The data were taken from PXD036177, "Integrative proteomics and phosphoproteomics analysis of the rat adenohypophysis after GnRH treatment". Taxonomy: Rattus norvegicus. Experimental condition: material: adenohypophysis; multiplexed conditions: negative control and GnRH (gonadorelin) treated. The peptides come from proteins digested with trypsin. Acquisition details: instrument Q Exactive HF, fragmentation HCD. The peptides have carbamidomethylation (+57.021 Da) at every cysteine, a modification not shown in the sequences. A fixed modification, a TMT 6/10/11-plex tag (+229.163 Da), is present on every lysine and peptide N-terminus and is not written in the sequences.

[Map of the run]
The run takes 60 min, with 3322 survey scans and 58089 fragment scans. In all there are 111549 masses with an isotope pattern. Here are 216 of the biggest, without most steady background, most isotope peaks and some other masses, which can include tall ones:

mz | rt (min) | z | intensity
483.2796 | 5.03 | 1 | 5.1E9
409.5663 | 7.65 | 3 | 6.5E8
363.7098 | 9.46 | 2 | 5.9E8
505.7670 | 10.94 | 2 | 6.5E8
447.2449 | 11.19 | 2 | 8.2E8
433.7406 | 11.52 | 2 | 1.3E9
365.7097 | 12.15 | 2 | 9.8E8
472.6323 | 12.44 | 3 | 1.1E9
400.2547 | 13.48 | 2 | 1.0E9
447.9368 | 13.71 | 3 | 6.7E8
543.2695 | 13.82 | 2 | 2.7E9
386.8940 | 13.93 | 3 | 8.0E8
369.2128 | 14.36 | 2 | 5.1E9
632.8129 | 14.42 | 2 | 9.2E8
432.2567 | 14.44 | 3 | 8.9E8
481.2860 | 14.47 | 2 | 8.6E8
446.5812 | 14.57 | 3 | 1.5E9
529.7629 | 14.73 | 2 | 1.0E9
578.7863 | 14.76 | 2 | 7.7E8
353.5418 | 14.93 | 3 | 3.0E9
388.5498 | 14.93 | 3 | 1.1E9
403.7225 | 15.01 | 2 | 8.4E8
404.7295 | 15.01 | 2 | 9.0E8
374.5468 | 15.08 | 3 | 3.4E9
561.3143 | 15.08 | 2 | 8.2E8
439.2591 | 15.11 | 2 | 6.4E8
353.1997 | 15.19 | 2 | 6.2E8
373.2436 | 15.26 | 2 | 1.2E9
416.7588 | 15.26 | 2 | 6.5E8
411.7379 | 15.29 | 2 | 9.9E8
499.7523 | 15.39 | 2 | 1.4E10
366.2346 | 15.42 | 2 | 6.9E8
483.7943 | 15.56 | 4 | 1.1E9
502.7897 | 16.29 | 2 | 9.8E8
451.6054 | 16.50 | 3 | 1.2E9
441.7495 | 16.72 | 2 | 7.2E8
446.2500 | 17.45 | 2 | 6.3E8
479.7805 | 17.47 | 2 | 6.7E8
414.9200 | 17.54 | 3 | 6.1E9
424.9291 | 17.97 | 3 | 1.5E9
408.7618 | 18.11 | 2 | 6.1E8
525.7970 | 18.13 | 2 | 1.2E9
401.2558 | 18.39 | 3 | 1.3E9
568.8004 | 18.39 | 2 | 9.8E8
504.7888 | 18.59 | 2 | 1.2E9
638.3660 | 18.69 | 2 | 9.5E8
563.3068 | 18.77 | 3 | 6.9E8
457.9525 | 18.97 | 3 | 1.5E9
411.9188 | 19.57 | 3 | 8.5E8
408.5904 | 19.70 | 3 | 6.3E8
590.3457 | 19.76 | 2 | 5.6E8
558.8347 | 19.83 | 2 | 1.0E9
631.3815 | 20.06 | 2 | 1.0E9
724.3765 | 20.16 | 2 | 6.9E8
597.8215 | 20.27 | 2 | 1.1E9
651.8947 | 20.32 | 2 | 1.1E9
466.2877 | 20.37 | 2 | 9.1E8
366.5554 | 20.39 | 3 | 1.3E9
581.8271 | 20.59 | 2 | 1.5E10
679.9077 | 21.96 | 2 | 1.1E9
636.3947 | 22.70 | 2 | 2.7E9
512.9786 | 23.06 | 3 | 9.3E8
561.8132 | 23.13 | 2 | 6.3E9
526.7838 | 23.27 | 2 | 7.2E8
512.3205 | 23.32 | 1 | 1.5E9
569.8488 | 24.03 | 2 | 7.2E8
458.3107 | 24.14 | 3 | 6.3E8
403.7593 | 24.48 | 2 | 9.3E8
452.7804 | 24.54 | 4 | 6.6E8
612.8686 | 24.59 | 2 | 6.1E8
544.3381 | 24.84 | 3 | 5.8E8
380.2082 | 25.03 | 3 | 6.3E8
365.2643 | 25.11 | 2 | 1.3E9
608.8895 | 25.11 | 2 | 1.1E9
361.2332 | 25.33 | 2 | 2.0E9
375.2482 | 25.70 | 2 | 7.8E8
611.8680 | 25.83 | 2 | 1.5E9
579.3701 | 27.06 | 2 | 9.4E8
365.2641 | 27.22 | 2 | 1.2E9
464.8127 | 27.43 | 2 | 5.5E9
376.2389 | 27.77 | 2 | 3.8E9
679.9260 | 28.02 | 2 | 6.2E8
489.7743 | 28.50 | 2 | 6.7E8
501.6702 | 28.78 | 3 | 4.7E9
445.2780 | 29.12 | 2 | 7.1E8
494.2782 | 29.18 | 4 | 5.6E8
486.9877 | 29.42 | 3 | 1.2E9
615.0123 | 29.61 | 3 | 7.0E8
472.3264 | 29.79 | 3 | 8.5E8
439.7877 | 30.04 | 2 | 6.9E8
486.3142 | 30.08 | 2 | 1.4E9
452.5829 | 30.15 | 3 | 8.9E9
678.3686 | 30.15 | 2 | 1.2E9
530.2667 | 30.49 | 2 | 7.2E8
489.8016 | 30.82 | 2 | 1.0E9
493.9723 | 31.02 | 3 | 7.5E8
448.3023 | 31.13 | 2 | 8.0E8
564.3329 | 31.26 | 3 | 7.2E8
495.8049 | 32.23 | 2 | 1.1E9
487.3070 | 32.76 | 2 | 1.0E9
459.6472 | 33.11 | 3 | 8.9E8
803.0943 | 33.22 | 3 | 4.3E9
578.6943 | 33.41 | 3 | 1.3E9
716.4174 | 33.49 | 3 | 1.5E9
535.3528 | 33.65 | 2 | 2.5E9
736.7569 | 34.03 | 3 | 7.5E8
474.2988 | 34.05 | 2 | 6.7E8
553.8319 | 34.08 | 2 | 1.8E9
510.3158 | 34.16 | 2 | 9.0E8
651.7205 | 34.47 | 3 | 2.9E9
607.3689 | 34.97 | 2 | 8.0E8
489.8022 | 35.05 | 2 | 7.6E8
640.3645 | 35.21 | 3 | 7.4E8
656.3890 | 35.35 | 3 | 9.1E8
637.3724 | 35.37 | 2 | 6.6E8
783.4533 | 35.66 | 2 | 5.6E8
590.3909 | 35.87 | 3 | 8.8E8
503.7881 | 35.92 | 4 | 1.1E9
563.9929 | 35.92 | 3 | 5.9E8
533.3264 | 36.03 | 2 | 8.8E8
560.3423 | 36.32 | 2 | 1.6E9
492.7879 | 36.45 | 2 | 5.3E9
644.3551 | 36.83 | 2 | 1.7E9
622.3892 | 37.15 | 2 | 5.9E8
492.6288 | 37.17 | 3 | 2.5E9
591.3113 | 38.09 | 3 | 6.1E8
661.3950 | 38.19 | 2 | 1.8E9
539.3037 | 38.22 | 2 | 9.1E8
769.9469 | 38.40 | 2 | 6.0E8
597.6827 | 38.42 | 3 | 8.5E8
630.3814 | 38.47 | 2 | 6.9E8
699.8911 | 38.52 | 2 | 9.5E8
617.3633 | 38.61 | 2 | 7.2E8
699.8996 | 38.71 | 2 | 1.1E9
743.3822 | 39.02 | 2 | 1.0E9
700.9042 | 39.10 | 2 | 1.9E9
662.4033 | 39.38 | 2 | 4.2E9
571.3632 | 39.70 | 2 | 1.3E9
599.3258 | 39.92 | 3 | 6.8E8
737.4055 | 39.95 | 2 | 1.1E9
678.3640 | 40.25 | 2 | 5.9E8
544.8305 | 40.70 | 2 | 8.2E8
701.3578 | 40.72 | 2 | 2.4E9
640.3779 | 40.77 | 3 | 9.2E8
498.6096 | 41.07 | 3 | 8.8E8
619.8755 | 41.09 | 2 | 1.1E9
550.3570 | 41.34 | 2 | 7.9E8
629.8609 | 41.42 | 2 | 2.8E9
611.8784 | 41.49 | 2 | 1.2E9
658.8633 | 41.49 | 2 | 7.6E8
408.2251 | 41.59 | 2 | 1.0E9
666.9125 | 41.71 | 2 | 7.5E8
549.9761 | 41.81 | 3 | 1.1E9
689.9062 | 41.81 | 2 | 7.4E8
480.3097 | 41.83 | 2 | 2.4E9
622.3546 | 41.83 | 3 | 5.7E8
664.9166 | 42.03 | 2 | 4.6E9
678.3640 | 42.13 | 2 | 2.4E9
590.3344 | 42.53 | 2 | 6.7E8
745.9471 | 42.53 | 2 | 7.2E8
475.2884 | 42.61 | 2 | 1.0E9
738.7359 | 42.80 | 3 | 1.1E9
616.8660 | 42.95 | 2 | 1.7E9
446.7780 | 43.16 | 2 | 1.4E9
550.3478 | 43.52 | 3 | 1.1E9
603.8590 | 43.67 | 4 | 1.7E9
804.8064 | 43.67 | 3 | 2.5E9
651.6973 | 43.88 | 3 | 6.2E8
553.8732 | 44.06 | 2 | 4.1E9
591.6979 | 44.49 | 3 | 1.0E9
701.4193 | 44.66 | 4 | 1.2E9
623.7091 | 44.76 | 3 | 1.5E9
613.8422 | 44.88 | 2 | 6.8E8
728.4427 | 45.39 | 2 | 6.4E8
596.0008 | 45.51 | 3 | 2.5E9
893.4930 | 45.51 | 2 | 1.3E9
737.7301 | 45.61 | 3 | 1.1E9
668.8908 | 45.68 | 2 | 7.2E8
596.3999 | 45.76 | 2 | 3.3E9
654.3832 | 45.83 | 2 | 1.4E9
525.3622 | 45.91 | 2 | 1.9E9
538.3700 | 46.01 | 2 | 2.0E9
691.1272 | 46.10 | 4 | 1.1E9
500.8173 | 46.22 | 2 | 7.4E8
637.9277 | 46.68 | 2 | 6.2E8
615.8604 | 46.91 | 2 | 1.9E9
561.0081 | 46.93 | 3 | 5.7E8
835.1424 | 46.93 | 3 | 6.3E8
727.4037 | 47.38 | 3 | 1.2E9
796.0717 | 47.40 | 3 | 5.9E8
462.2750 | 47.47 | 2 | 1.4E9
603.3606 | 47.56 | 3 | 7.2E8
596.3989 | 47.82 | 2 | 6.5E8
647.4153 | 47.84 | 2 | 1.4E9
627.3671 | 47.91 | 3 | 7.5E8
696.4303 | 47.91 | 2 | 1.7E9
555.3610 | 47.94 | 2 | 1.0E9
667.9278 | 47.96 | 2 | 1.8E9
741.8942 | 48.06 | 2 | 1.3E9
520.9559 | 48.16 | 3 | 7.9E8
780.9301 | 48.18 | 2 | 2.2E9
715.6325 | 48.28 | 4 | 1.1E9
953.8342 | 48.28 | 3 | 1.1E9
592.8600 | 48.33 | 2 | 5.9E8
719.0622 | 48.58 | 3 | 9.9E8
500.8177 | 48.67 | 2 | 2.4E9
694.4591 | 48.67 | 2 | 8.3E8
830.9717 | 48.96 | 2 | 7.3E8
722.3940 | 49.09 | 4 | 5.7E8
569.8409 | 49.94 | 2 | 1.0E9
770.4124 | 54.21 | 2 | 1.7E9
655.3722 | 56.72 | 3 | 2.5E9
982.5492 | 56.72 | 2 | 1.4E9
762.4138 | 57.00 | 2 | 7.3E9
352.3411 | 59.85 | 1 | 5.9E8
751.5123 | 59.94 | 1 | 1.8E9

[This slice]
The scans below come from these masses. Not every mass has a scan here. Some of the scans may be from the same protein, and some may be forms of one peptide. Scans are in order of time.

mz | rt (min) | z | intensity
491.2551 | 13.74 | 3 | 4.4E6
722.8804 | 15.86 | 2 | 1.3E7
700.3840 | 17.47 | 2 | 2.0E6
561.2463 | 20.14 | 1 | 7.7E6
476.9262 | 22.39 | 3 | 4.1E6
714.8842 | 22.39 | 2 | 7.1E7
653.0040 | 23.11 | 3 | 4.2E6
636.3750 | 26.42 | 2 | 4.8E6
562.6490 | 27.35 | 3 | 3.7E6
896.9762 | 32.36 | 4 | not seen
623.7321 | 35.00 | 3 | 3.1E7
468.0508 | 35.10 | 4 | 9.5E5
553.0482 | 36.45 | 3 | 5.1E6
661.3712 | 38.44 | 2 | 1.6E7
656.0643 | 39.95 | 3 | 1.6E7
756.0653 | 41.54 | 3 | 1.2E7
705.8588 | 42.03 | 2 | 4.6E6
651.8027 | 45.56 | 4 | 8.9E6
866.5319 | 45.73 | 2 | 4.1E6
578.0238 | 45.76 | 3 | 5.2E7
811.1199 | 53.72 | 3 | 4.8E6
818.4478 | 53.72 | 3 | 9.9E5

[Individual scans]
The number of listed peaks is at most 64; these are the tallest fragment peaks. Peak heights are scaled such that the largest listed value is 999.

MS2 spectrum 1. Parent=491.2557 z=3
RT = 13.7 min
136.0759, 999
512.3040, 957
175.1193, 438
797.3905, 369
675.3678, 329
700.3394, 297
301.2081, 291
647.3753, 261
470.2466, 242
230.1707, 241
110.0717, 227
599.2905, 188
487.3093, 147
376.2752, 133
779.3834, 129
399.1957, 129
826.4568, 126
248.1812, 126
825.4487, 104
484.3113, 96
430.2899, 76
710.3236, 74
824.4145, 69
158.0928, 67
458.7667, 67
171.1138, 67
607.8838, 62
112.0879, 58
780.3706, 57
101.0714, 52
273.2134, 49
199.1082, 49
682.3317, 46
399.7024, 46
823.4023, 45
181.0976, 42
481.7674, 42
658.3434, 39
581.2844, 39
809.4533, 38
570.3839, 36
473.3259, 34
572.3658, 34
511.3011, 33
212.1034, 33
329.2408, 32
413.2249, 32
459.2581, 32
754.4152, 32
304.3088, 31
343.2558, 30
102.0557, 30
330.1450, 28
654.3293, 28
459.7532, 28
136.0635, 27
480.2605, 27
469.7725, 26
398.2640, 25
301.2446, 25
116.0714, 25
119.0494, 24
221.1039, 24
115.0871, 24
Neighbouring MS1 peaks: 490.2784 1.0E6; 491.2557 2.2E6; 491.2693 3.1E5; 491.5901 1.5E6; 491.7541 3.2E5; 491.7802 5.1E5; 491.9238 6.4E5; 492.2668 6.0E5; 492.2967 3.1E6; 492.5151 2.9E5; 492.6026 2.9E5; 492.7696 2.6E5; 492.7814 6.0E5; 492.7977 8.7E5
Sequence: APNYPTEGTHR - near certain
Annotation: Imm-Y = 136.0759; b3 = 512.3040; y1 = 175.1193; y7 = 797.3905; b4 = 675.3678; y6 = 700.3394; b1 = 301.2081; a4 = 647.3753; y4 = 470.2466; whole tag = 230.1707; Imm-H = 110.0717; y5 = 599.2905; y7-H2O = 779.3834; y7(2+) = 399.1957; a3 = 484.3113; y1-NH3 = 158.0928; int PT-CO = 171.1138; Imm-R-NH3 = 112.0879; y7-NH3 = 780.3706; a1 = 273.2134; int PT = 199.1082; y6-H2O = 682.3317; int PT-H2O = 181.0976; b4-NH3 = 658.3434; y5-H2O = 581.2844; int PN = 212.1034; y3 = 413.2249; b5-H2O = 754.4152; Imm-E = 102.0557; b2 = 398.2640

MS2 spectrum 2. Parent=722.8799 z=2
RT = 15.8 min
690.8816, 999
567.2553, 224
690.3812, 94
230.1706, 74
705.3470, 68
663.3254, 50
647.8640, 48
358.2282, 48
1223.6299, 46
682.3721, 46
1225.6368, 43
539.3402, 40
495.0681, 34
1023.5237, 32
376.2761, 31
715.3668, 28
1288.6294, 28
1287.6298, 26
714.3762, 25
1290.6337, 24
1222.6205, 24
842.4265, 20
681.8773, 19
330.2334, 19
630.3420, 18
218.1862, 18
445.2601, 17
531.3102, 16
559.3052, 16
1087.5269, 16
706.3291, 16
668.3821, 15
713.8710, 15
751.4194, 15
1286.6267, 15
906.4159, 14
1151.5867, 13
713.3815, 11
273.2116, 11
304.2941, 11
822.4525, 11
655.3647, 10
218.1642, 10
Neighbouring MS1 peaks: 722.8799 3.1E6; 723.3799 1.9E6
Sequence: QSNAM(ox)EYK - very likely
Annotation: precursor-CH4SO(2+) = 690.8816; whole tag = 230.1706; b1 = 358.2282; y2 = 539.3402; y1 = 376.2761; precursor-H2O(2+) 13C = 714.3762; b6-CH4SO = 842.4265; a1 = 330.2334; b4 = 630.3420; b2 = 445.2601; a3 = 531.3102; b3 = 559.3052; y7 = 1087.5269; y3 = 668.3821; precursor-H2O(2+) = 713.8710; y4-CH4SO = 751.4194; b6 = 906.4159; b5-CH4SO = 713.3815; y5-CH4SO = 822.4525

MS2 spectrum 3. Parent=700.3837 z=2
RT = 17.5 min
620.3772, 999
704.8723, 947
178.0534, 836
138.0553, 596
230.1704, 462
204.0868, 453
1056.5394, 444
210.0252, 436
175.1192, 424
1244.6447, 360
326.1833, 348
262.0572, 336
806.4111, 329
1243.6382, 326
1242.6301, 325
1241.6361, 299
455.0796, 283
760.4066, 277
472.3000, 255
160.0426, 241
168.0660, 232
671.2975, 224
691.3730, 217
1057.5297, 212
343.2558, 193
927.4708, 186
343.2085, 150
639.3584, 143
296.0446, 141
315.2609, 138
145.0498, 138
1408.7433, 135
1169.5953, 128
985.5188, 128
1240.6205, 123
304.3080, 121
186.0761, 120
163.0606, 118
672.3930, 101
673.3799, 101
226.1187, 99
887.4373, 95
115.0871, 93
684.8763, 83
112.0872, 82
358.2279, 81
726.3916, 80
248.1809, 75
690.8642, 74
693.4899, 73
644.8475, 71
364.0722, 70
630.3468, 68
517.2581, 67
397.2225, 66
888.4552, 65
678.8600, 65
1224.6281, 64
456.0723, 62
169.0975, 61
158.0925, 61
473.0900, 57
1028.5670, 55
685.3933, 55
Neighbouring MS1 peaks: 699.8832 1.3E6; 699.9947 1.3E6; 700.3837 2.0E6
Sequence: LENSSPQAPAR with an M+1 precursor - near certain
Annotation: whole tag = 230.1704; b8 = 1056.5394; y1 = 175.1192; y3-NH3 = 326.1833; b5 = 760.4066; b2 = 472.3000; precursor-NH3(2+) = 691.3730; b1 = 343.2558; y9 = 927.4708; y3 = 343.2085; y6 = 639.3584; a1 = 315.2609; b7 = 985.5188; b4 = 673.3799; Imm-R-NH3 = 112.0872; y7 = 726.3916; y4-NH3 = 397.2225; b10 = 1224.6281; y1-NH3 = 158.0925; a8 = 1028.5670

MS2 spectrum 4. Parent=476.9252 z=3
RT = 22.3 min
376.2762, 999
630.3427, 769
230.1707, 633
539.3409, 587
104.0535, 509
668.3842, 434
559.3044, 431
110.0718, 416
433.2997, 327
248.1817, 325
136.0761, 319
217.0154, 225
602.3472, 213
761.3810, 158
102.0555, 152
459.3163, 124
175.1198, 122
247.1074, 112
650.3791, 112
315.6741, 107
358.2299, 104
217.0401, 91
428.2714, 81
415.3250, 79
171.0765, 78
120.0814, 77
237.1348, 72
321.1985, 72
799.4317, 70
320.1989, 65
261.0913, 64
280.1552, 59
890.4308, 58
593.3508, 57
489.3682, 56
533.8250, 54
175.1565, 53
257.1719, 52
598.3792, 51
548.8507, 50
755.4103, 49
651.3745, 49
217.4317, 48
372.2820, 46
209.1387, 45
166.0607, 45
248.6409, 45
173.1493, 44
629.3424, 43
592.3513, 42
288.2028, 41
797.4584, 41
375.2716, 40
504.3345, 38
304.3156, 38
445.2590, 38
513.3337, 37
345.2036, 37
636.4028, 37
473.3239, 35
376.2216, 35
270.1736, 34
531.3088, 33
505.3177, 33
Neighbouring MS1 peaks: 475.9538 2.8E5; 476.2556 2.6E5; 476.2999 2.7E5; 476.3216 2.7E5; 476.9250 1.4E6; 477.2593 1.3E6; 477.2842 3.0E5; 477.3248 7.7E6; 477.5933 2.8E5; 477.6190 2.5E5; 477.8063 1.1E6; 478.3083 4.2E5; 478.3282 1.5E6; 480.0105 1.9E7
Compared with scan 2, the neutral mass is about 15.99 Da lighter. Recurring here: scan 2's b1, b2, b3, b4, y1, y2 and y3. Shifted by that mass: scan 2's b6 to 890.4308.
Sequence: QSNAMEYK - near certain
Annotation: y1 = 376.2762; b4 = 630.3427; whole tag = 230.1707; y2 = 539.3409; Imm-M = 104.0535; y3 = 668.3842; b3 = 559.3044; Imm-Y = 136.0761; a4 = 602.3472; b5 = 761.3810; Imm-E = 102.0555; y3-H2O = 650.3791; b1 = 358.2299; y4 = 799.4317; int ME = 261.0913; b6 = 890.4308; b2 = 445.2590; y2(2+) = 270.1736; a3 = 531.3088

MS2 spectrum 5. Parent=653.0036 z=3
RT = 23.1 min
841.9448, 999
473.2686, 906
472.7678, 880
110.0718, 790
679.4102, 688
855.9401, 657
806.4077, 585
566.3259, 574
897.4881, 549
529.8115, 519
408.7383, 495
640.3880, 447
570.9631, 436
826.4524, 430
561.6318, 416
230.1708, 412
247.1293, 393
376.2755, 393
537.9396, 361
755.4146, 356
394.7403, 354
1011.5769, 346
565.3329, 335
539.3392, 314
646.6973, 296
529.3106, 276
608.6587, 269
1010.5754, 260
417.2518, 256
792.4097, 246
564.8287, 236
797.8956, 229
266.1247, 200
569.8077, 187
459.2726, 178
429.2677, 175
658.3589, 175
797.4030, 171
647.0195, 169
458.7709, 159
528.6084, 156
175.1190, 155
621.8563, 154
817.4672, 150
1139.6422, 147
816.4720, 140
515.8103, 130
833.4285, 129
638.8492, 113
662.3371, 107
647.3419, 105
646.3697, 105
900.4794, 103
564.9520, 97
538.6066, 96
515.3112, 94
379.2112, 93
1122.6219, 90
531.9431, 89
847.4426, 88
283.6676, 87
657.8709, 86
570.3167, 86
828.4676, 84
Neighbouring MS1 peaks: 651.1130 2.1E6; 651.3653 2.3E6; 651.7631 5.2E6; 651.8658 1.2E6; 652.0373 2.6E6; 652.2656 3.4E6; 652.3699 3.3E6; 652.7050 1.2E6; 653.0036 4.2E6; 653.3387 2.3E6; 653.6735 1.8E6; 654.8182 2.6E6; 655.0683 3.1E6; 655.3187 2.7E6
Sequence: RPNCCVRPAPSSVLD - toss-up
Annotation: b13(2+) = 855.9401; b12(2+) = 806.4077; whole tag = 230.1708; y2 = 247.1293; b12-NH3(2+) = 797.8956; b12-H2O(2+) = 797.4030; b9-NH3(2+) = 662.3371; b13-NH3(2+) = 847.4426
Probably mixed in: AQHLHQLAADTYK, 3+, precursor 652.04. Ions: y1 = 376.2755; b2 = 429.2677; y2 = 539.3392; b3 = 566.3259; y3 = 640.3880; b4 = 679.4102; y4 = 755.4146; b5 = 816.4720; y5 = 826.4524; y6 = 897.4881; y7 = 1010.5754

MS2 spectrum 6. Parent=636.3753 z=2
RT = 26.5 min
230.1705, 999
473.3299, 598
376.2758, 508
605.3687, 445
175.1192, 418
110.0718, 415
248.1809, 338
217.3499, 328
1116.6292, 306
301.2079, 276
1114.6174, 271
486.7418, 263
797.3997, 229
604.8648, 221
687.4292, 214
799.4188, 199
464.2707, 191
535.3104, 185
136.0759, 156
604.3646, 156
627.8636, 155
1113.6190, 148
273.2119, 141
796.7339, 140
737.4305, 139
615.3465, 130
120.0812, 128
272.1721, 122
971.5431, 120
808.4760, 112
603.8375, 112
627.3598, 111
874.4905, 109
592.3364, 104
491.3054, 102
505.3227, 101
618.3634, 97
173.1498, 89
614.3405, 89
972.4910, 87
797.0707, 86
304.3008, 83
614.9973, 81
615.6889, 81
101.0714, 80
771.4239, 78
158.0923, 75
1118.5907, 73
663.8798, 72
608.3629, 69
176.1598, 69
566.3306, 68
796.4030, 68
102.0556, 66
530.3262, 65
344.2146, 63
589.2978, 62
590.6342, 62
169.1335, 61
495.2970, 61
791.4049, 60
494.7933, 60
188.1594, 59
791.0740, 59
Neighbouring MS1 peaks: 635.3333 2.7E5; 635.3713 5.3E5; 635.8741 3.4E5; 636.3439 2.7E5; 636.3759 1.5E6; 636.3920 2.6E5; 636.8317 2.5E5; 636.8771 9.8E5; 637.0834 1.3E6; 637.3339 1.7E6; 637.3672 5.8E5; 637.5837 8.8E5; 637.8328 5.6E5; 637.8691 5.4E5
Sequence: AYATYPK - near certain
Annotation: whole tag = 230.1705; y2 = 473.3299; y1 = 376.2758; b1 = 301.2079; b5 = 799.4188; b2 = 464.2707; b3 = 535.3104; Imm-Y = 136.0759; precursor-NH3(2+) = 627.8636; a1 = 273.2119; y4 = 737.4305; y6 = 971.5431; y5 = 808.4760; a5 = 771.4239

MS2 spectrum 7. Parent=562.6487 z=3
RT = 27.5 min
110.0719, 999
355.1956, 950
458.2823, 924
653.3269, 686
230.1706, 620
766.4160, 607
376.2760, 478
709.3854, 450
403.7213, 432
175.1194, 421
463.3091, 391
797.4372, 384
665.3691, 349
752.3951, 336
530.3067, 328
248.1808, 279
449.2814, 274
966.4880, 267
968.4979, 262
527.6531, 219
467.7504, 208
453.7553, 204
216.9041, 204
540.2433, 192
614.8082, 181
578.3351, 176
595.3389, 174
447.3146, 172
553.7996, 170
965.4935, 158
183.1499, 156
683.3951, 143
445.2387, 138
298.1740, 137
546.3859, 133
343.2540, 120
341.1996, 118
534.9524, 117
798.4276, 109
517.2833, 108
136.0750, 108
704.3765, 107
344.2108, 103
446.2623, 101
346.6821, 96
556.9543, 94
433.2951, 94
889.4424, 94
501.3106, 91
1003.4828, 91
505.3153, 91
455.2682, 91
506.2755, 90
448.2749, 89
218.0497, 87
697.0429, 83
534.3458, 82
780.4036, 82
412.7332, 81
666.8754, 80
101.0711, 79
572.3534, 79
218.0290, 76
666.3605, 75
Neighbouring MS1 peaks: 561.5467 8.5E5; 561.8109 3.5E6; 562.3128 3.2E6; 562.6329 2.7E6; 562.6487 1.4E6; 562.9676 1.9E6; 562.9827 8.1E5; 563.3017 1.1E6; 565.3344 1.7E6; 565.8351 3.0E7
Sequence: LHDNPLTSDSK with an M+1 precursor - very likely / LDHNPLTSDSK with an M+1 precursor - long shot
Annotation for the first candidate: Imm-H = 110.0719; b4(2+) = 355.1956; whole tag = 230.1706; y5 = 766.4160; y1 = 376.2760; b4 = 709.3854; b5(2+) = 403.7213; y2 = 463.3091; y4 = 665.3691; y3 = 578.3351; b3 = 595.3389; b3(2+) = 298.1740; b1 = 343.2540; b4-NH3(2+) = 346.6821

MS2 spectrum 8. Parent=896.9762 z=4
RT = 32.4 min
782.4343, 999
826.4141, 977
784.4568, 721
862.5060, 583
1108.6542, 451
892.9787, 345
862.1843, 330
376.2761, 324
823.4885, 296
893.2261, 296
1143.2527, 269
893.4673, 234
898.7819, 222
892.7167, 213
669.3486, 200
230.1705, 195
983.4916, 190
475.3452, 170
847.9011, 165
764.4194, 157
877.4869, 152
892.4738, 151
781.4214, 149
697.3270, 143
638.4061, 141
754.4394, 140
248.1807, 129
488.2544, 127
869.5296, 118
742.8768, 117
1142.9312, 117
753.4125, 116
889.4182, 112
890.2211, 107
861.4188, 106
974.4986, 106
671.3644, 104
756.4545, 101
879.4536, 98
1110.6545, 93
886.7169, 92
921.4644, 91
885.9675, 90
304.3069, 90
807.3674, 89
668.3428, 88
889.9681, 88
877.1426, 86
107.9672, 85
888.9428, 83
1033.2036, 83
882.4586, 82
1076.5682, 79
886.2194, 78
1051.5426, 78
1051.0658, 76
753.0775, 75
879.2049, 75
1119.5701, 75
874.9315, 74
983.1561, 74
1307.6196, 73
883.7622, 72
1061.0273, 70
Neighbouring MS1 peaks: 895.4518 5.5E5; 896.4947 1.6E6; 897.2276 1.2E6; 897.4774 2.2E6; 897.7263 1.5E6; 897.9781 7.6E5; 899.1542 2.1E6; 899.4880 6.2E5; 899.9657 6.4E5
Sequence: EEASSQLPGAERPGRPASSPQDATIGQYVK - very likely
Annotation: b22(3+) = 826.4141; y8 = 1108.6542; y1 = 376.2761; y5 = 823.4885; precursor-NH3(4+) = 892.7167; whole tag = 230.1705; b27(3+) 13C = 983.4916; y2 = 475.3452; precursor-H2O(4+) = 892.4738; y3 = 638.4061; b2 = 488.2544; b12(2+) = 742.8768; y19(3+) 13C = 753.4125; b6 = 861.4188; b7 = 974.4986; b25(3+) = 921.4644; y28(3+) = 1033.2036; y18(2+) = 1051.0658; y19(3+) = 753.0775; b27(3+) = 983.1561; b24(3+) = 883.7622

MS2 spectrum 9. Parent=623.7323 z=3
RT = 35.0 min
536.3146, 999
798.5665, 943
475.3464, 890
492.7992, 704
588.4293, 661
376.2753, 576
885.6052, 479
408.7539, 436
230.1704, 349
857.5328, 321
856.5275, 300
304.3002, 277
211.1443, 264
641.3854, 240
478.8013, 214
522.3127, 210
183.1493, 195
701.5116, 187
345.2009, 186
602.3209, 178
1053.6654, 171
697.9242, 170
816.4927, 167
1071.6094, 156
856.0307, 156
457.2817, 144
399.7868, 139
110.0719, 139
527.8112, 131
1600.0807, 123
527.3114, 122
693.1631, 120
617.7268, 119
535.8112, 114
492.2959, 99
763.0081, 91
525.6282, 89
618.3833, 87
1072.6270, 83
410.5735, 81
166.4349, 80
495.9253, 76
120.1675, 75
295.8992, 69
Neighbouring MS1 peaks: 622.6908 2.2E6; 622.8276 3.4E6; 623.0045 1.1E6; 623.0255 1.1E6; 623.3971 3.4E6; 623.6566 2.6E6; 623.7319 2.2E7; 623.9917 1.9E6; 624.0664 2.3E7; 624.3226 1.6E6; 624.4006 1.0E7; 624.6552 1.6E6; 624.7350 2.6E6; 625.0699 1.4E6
Sequence: DKNPASPLIVK - near certain
Annotation: b6(2+) = 536.3146; y5 = 798.5665; y2 = 475.3464; b5(2+) = 492.7992; y3 = 588.4293; y1 = 376.2753; y6 = 885.6052; b3(2+) = 408.7539; whole tag = 230.1704; int PL = 211.1443; b8(2+) = 641.3854; int PL-CO = 183.1493; y4 = 701.5116; b1 = 345.2009; b9(2+) = 697.9242; b3 = 816.4927; b6 = 1071.6094; b4(2+) = 457.2817; y5(2+) = 399.7868; b6-H2O(2+) 13C = 527.8112; b6-H2O(2+) = 527.3114; precursor-H2O(3+) = 617.7268; y10(2+) = 763.0081

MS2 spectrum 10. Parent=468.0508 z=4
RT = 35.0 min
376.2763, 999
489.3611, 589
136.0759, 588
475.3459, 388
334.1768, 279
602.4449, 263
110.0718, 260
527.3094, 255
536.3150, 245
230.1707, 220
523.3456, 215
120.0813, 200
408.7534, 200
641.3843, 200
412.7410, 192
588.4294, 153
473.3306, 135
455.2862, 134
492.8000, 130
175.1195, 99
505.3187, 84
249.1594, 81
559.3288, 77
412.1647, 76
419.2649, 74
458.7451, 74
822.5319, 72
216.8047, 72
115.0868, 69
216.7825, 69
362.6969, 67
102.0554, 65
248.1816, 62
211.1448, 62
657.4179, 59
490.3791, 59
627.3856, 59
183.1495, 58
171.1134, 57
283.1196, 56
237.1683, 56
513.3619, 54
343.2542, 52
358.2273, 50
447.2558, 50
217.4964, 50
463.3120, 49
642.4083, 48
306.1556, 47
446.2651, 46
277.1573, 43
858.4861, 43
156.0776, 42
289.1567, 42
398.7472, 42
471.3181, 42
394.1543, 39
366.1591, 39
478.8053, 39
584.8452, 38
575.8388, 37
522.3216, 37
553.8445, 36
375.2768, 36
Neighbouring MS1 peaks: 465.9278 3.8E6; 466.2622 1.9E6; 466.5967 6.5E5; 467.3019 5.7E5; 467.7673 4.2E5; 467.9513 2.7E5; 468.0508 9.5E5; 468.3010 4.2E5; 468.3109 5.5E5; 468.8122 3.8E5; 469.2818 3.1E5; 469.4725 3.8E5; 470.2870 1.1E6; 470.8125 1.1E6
The same neutral mass as scan 9, at another charge and at about the same time. Shared peaks include that scan's b3(2+), b5(2+), b6(2+), b8(2+), y1, y2 and y3.
Sequence: DKNPASPLIVK - near certain
Annotation: y1 = 376.2763; y2 = 475.3459; b6-H2O(2+) = 527.3094; b6(2+) = 536.3150; whole tag = 230.1707; b3(2+) = 408.7534; b8(2+) = 641.3843; y3 = 588.4294; b5(2+) = 492.8000; b7(2+) = 584.8452; b7-H2O(2+) = 575.8388

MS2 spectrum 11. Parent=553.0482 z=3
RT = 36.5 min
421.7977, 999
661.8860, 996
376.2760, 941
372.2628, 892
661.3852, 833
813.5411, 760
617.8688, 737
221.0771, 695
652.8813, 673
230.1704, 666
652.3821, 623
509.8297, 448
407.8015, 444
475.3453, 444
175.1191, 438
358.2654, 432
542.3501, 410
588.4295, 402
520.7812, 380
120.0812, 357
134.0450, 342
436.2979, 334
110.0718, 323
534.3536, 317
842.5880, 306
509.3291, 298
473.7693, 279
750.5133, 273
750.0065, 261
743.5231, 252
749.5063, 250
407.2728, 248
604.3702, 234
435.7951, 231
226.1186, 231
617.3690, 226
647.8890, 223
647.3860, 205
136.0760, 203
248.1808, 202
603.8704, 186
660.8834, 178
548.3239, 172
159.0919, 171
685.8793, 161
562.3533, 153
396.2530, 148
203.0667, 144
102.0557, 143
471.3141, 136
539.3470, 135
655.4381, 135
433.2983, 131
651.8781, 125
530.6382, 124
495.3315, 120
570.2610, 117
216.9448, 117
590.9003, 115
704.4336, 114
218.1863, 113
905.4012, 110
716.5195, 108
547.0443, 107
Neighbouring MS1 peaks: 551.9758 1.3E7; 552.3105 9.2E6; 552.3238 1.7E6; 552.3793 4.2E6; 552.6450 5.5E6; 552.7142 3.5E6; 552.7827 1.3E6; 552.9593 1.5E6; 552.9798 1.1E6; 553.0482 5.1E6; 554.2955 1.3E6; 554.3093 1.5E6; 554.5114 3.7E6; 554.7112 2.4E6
Sequence: KGVVPQLVK with an M+2 precursor - near certain
Annotation: b4(2+) = 421.7977; y1 = 376.2760; b3(2+) = 372.2628; y5 = 813.5411; whole tag = 230.1704; y2 = 475.3453; y1-H2O = 358.2654; y3 = 588.4295; b6(2+) = 534.3536; b4 = 842.5880; b3 = 743.5231; y5(2+) = 407.2728; b7(2+) = 590.9003

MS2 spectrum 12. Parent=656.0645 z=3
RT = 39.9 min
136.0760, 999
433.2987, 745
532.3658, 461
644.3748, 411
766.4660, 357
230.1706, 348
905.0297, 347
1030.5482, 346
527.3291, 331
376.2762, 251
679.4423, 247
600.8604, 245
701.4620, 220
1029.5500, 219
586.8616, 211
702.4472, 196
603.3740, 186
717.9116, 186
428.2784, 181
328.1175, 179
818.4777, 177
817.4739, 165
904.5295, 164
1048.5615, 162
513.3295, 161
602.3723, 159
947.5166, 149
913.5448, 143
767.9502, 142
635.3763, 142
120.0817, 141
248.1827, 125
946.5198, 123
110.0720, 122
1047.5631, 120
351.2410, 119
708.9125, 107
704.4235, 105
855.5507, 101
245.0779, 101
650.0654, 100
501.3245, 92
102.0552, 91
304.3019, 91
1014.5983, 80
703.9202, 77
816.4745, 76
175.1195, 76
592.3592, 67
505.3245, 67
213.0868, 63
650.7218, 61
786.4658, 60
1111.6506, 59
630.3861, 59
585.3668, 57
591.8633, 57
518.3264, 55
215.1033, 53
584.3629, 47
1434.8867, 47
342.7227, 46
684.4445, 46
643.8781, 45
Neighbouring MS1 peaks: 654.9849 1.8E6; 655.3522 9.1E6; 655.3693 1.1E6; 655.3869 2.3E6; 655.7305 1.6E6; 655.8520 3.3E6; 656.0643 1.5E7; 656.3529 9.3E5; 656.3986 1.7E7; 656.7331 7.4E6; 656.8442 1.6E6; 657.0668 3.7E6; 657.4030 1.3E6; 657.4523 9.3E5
Sequence: KGGPGPTFSFVGK - near certain
Annotation: y2 = 433.2987; y3 = 532.3658; b9(2+) = 644.3748; y5 = 766.4660; whole tag = 230.1706; b7(2+) = 527.3291; y1 = 376.2762; y4 = 679.4423; b8(2+) = 600.8604; b3 = 701.4620; b10(2+) = 717.9116; b5(2+) = 428.2784; y6 = 913.5448; b9-H2O(2+) = 635.3763; Imm-F = 120.0817; b3(2+) = 351.2410; b10-H2O(2+) = 708.9125; b5 = 855.5507; precursor-H2O(3+) = 650.0654; y7 = 1014.5983; b8-NH3(2+) = 592.3592; y8 = 1111.6506; b8-H2O(2+) = 591.8633; b7-H2O(2+) = 518.3264; b3-NH3(2+) = 342.7227; b3-NH3 = 684.4445

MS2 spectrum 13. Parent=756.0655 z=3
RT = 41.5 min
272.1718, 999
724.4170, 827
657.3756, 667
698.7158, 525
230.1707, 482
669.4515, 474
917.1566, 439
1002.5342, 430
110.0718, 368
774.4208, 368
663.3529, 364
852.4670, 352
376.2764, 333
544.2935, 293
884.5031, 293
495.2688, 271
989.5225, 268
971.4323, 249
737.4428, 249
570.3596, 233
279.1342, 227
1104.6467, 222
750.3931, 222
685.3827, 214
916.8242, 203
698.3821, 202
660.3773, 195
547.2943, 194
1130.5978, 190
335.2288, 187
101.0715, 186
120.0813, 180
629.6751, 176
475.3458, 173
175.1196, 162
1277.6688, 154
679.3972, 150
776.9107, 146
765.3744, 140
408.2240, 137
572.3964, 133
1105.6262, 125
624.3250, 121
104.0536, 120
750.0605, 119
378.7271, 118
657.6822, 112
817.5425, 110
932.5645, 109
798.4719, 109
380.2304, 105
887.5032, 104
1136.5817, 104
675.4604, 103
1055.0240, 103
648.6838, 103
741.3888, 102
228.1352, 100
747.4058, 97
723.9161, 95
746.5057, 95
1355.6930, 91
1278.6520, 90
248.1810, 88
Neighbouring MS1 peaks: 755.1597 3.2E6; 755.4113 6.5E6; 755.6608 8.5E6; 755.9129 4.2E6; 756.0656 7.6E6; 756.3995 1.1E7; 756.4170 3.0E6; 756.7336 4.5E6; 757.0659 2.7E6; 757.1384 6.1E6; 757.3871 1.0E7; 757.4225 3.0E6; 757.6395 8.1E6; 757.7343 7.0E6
Sequence: TSELNLDQFHDKTPY - near certain
Annotation: whole tag = 230.1707; b7 = 1002.5342; Imm-H = 110.0718; b5 = 774.4208; y5 = 852.4670; y6(2+) = 495.2688; y6 = 989.5225; y4 = 737.4428; y2 = 279.1342; precursor-NH3(3+) = 750.3931; b4 = 660.3773; b3 = 547.2943; b8 = 1130.5978; Imm-Q = 101.0715; Imm-F = 120.0813; b9 = 1277.6688; b11(2+) = 765.3744; y8-NH3(2+) = 624.3250; precursor-H2O(3+) = 750.0605; b6 = 887.5032; y7 = 1136.5817

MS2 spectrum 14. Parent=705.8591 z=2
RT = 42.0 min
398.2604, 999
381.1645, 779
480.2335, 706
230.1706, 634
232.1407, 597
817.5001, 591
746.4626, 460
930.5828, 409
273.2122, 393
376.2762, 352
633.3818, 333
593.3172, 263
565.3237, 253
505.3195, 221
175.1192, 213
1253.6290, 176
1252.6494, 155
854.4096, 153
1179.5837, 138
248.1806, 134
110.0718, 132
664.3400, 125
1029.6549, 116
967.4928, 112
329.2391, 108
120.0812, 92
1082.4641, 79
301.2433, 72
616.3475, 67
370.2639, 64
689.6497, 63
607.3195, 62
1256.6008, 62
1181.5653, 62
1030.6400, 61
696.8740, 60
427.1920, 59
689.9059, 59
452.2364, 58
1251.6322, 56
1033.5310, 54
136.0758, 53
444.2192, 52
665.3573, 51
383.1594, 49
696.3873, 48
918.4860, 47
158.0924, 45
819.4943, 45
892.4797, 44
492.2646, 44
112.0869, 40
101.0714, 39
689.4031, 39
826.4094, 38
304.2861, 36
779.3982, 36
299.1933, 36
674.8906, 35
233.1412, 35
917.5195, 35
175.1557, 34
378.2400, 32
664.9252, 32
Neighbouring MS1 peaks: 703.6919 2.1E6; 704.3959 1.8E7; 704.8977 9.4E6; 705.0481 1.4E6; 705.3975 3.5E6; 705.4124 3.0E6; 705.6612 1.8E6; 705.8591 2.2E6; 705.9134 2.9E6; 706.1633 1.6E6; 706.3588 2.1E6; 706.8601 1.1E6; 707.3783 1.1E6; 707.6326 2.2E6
Sequence: VSCMFIPDGR - near certain
Annotation: b2-H2O = 398.2604; whole tag = 230.1706; y2 = 232.1407; y1 = 175.1192; b5 = 854.4096; b8 = 1179.5837; b6 = 967.4928; b1 = 329.2391; Imm-F = 120.0812; a1 = 301.2433; y4-NH3 = 427.1920; y4 = 444.2192; y1-NH3 = 158.0924; Imm-R-NH3 = 112.0869

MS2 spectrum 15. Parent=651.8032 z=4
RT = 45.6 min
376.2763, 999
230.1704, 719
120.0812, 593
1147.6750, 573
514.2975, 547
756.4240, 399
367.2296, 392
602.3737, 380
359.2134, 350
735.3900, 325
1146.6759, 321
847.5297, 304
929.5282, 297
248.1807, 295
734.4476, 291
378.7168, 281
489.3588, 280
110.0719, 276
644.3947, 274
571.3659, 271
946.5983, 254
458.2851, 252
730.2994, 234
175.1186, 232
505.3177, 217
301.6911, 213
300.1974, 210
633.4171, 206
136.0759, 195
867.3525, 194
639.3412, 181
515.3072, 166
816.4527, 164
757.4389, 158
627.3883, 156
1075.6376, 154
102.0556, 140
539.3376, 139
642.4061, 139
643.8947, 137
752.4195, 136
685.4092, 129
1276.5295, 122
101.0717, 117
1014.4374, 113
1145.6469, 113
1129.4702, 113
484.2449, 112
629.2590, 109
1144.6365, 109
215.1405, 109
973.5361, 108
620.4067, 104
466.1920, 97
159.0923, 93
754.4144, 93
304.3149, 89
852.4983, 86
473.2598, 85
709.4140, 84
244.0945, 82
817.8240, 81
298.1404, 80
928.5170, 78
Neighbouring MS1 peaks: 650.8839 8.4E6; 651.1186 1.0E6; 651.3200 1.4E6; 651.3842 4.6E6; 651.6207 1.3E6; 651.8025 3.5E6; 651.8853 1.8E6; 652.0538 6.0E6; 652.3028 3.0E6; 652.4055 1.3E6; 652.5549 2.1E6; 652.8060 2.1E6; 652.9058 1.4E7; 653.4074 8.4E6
Sequence: HFIEITDDQFDFHTYCMR - near certain
Annotation: whole tag = 230.1704; Imm-F = 120.0812; b2 = 514.2975; b4 = 756.4240; b1 = 367.2296; b4(2+) = 378.7168; Imm-H = 110.0719; y5 = 730.2994; y1 = 175.1186; Imm-Y = 136.0759; y6 = 867.3525; b3 = 627.3883; Imm-E = 102.0556; y9 = 1276.5295; Imm-Q = 101.0717; y7 = 1014.4374; y8 = 1129.4702; y4 = 629.2590; y3 = 466.1920; y12(2+) = 817.8240

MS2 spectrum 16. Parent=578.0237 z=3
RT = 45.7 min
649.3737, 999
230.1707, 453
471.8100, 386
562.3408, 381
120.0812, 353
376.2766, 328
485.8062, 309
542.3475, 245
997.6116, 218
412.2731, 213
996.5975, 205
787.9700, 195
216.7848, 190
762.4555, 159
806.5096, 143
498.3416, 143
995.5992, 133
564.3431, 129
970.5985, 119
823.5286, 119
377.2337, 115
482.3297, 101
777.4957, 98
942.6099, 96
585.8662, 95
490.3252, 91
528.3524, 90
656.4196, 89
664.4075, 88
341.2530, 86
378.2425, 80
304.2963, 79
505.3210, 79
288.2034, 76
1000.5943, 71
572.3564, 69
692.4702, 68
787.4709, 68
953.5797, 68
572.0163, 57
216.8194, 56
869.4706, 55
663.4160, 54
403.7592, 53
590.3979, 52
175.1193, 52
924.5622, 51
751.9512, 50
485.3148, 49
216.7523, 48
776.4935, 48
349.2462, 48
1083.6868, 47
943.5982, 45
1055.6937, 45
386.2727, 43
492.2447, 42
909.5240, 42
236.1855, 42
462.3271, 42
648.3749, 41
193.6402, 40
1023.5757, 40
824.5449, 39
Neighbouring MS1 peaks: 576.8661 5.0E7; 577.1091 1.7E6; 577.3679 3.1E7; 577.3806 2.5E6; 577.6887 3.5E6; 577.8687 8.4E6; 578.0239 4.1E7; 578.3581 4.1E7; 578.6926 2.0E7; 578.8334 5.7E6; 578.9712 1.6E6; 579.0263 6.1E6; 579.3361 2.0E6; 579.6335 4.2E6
Sequence: RLPLNFLSGEK - near certain
Annotation: y4 = 649.3737; whole tag = 230.1707; y3 = 562.3408; Imm-F = 120.0812; y1 = 376.2766; b6(2+) = 485.8062; b7(2+) = 542.3475; b5(2+) = 412.2731; y5 = 762.4555; b5-NH3 = 806.5096; b6 = 970.5985; b5 = 823.5286; b2-NH3 = 482.3297; a6 = 942.6099; b8(2+) = 585.8662; y2 = 505.3210; precursor-NH3(3+) = 572.3564; b4-NH3 = 692.4702; b6-NH3 = 953.5797; precursor-H2O(3+) = 572.0163; b5-NH3(2+) = 403.7592; b7 = 1083.6868; a7 = 1055.6937; b1 = 386.2727; y6 = 909.5240; b1(2+) = 193.6402; y7 = 1023.5757

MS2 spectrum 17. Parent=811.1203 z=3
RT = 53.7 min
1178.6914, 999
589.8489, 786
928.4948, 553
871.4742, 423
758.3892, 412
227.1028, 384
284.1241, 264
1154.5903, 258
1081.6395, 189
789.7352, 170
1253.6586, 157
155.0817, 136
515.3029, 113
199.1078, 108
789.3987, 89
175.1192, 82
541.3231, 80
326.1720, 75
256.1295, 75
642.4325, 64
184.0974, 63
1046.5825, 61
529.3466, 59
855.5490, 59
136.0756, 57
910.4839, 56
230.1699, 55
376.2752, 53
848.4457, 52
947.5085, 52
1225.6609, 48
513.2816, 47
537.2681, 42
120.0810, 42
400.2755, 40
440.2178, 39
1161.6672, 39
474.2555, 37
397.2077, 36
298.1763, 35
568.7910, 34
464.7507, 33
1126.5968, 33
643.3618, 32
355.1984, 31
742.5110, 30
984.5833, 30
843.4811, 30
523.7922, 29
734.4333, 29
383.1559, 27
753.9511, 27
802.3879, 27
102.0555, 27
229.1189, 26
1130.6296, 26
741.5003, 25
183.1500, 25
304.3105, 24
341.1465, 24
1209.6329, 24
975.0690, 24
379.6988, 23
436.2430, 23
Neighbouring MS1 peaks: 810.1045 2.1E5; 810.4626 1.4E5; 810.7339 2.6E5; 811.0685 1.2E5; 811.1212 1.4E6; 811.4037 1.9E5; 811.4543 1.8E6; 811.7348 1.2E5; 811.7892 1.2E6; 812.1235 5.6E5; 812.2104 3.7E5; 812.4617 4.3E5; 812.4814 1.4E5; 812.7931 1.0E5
Sequence: AVDQDLGPEVPPENVLGALLR - near certain
Annotation: y11 = 1178.6914; y11(2+) = 589.8489; b7 = 928.4948; b6 = 871.4742; b5 = 758.3892; int PE = 227.1028; int GPE = 284.1241; b9 = 1154.5903; y10 = 1081.6395; b10 = 1253.6586; int GP = 155.0817; b3 = 515.3029; int PE-CO = 199.1078; y1 = 175.1192; y10(2+) = 541.3231; int PEV = 326.1720; y6 = 642.4325; y5 = 529.3466; y8 = 855.5490; b7-H2O = 910.4839; whole tag = 230.1699; a10 = 1225.6609; int PPENV = 537.2681; b2 = 400.2755; int PENV = 440.2178; y11-NH3 = 1161.6672; int LGPE = 397.2077; a9 = 1126.5968; b4 = 643.3618; y9 = 984.5833; a6 = 843.4811; Imm-E = 102.0555; int DL = 229.1189; y7 = 741.5003; int PEN = 341.1465

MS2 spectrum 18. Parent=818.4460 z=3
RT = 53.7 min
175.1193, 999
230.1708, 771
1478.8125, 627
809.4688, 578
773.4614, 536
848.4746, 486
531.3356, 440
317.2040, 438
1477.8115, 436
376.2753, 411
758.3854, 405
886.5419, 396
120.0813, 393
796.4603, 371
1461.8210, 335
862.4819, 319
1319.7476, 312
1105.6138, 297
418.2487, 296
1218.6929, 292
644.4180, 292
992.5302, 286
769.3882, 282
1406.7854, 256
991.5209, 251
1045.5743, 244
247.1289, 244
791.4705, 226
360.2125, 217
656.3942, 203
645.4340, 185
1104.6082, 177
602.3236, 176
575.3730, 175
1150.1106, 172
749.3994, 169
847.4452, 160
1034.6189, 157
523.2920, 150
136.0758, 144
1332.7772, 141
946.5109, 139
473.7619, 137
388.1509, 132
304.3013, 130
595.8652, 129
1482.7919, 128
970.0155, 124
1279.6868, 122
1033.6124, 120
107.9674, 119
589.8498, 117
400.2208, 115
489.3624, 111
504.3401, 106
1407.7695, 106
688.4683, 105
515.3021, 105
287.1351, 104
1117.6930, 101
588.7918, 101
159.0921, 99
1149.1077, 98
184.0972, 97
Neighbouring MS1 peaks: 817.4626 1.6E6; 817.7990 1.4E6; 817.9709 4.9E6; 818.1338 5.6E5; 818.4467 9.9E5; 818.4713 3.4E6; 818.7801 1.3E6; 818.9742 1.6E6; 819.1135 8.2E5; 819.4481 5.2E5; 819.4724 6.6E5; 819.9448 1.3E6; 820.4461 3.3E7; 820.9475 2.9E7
Sequence: not identified

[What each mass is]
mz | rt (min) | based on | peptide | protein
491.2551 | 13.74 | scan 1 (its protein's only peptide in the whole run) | APNYPTEGTHR | Nif3l1 (rests on one peptide)
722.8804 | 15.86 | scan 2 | QSNAM(ox)EYK | Canx
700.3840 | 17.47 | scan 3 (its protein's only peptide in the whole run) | LENSSPQAPAR with an M+1 precursor | Pcsk1n (rests on one peptide)
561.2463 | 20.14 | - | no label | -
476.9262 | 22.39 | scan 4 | QSNAMEYK | Canx
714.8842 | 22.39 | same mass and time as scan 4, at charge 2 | QSNAMEYK | Canx
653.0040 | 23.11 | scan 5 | RPNCCVRPAPSSVLD (only a guess) | Gprin3, if the peptide is right
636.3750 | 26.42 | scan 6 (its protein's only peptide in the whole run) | AYATYPK | Ddx31 (rests on one peptide)
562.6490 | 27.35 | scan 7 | LHDNPLTSDSK with an M+1 precursor | a variant or close relative of Naa15
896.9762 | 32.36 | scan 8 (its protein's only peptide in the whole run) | EEASSQLPGAERPGRPASSPQDATIGQYVK | Kank4 (rests on one peptide)
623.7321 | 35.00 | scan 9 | DKNPASPLIVK | Gprin3
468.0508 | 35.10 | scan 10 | DKNPASPLIVK | Gprin3
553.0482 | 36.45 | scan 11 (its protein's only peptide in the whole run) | KGVVPQLVK with an M+2 precursor | Kpna2 (rests on one peptide)
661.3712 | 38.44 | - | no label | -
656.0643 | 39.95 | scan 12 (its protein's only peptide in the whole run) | KGGPGPTFSFVGK | Trir (rests on one peptide)
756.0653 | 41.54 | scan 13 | TSELNLDQFHDKTPY | Canx
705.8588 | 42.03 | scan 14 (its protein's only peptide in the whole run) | VSCMFIPDGR | Txnip (rests on one peptide)
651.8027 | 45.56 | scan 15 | HFIEITDDQFDFHTYCMR | Naa15
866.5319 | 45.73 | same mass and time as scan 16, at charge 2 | RLPLNFLSGEK | Naa15
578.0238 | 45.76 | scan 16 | RLPLNFLSGEK | Naa15
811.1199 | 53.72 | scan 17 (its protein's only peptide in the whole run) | AVDQDLGPEVPPENVLGALLR | Pcsk1n (rests on one peptide)
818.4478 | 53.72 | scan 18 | no label | -

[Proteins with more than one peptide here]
- Scans 2, 4 and 13: 2 peptides of Calnexin (Canx, P35565). These scans cover residues 172-186 and 509-516 of its 591 residues.
- Scans 3 and 17: 2 peptides of ProSAAS (Pcsk1n, Q9QXU9). These scans cover residues 221-241 and 245-255 of its 260 residues.
- Scans 7, 15 and 16: 3 peptides of N(alpha)-acetyltransferase 15, NatA auxiliary subunit (Naa15, D3ZD89) or of its close relatives.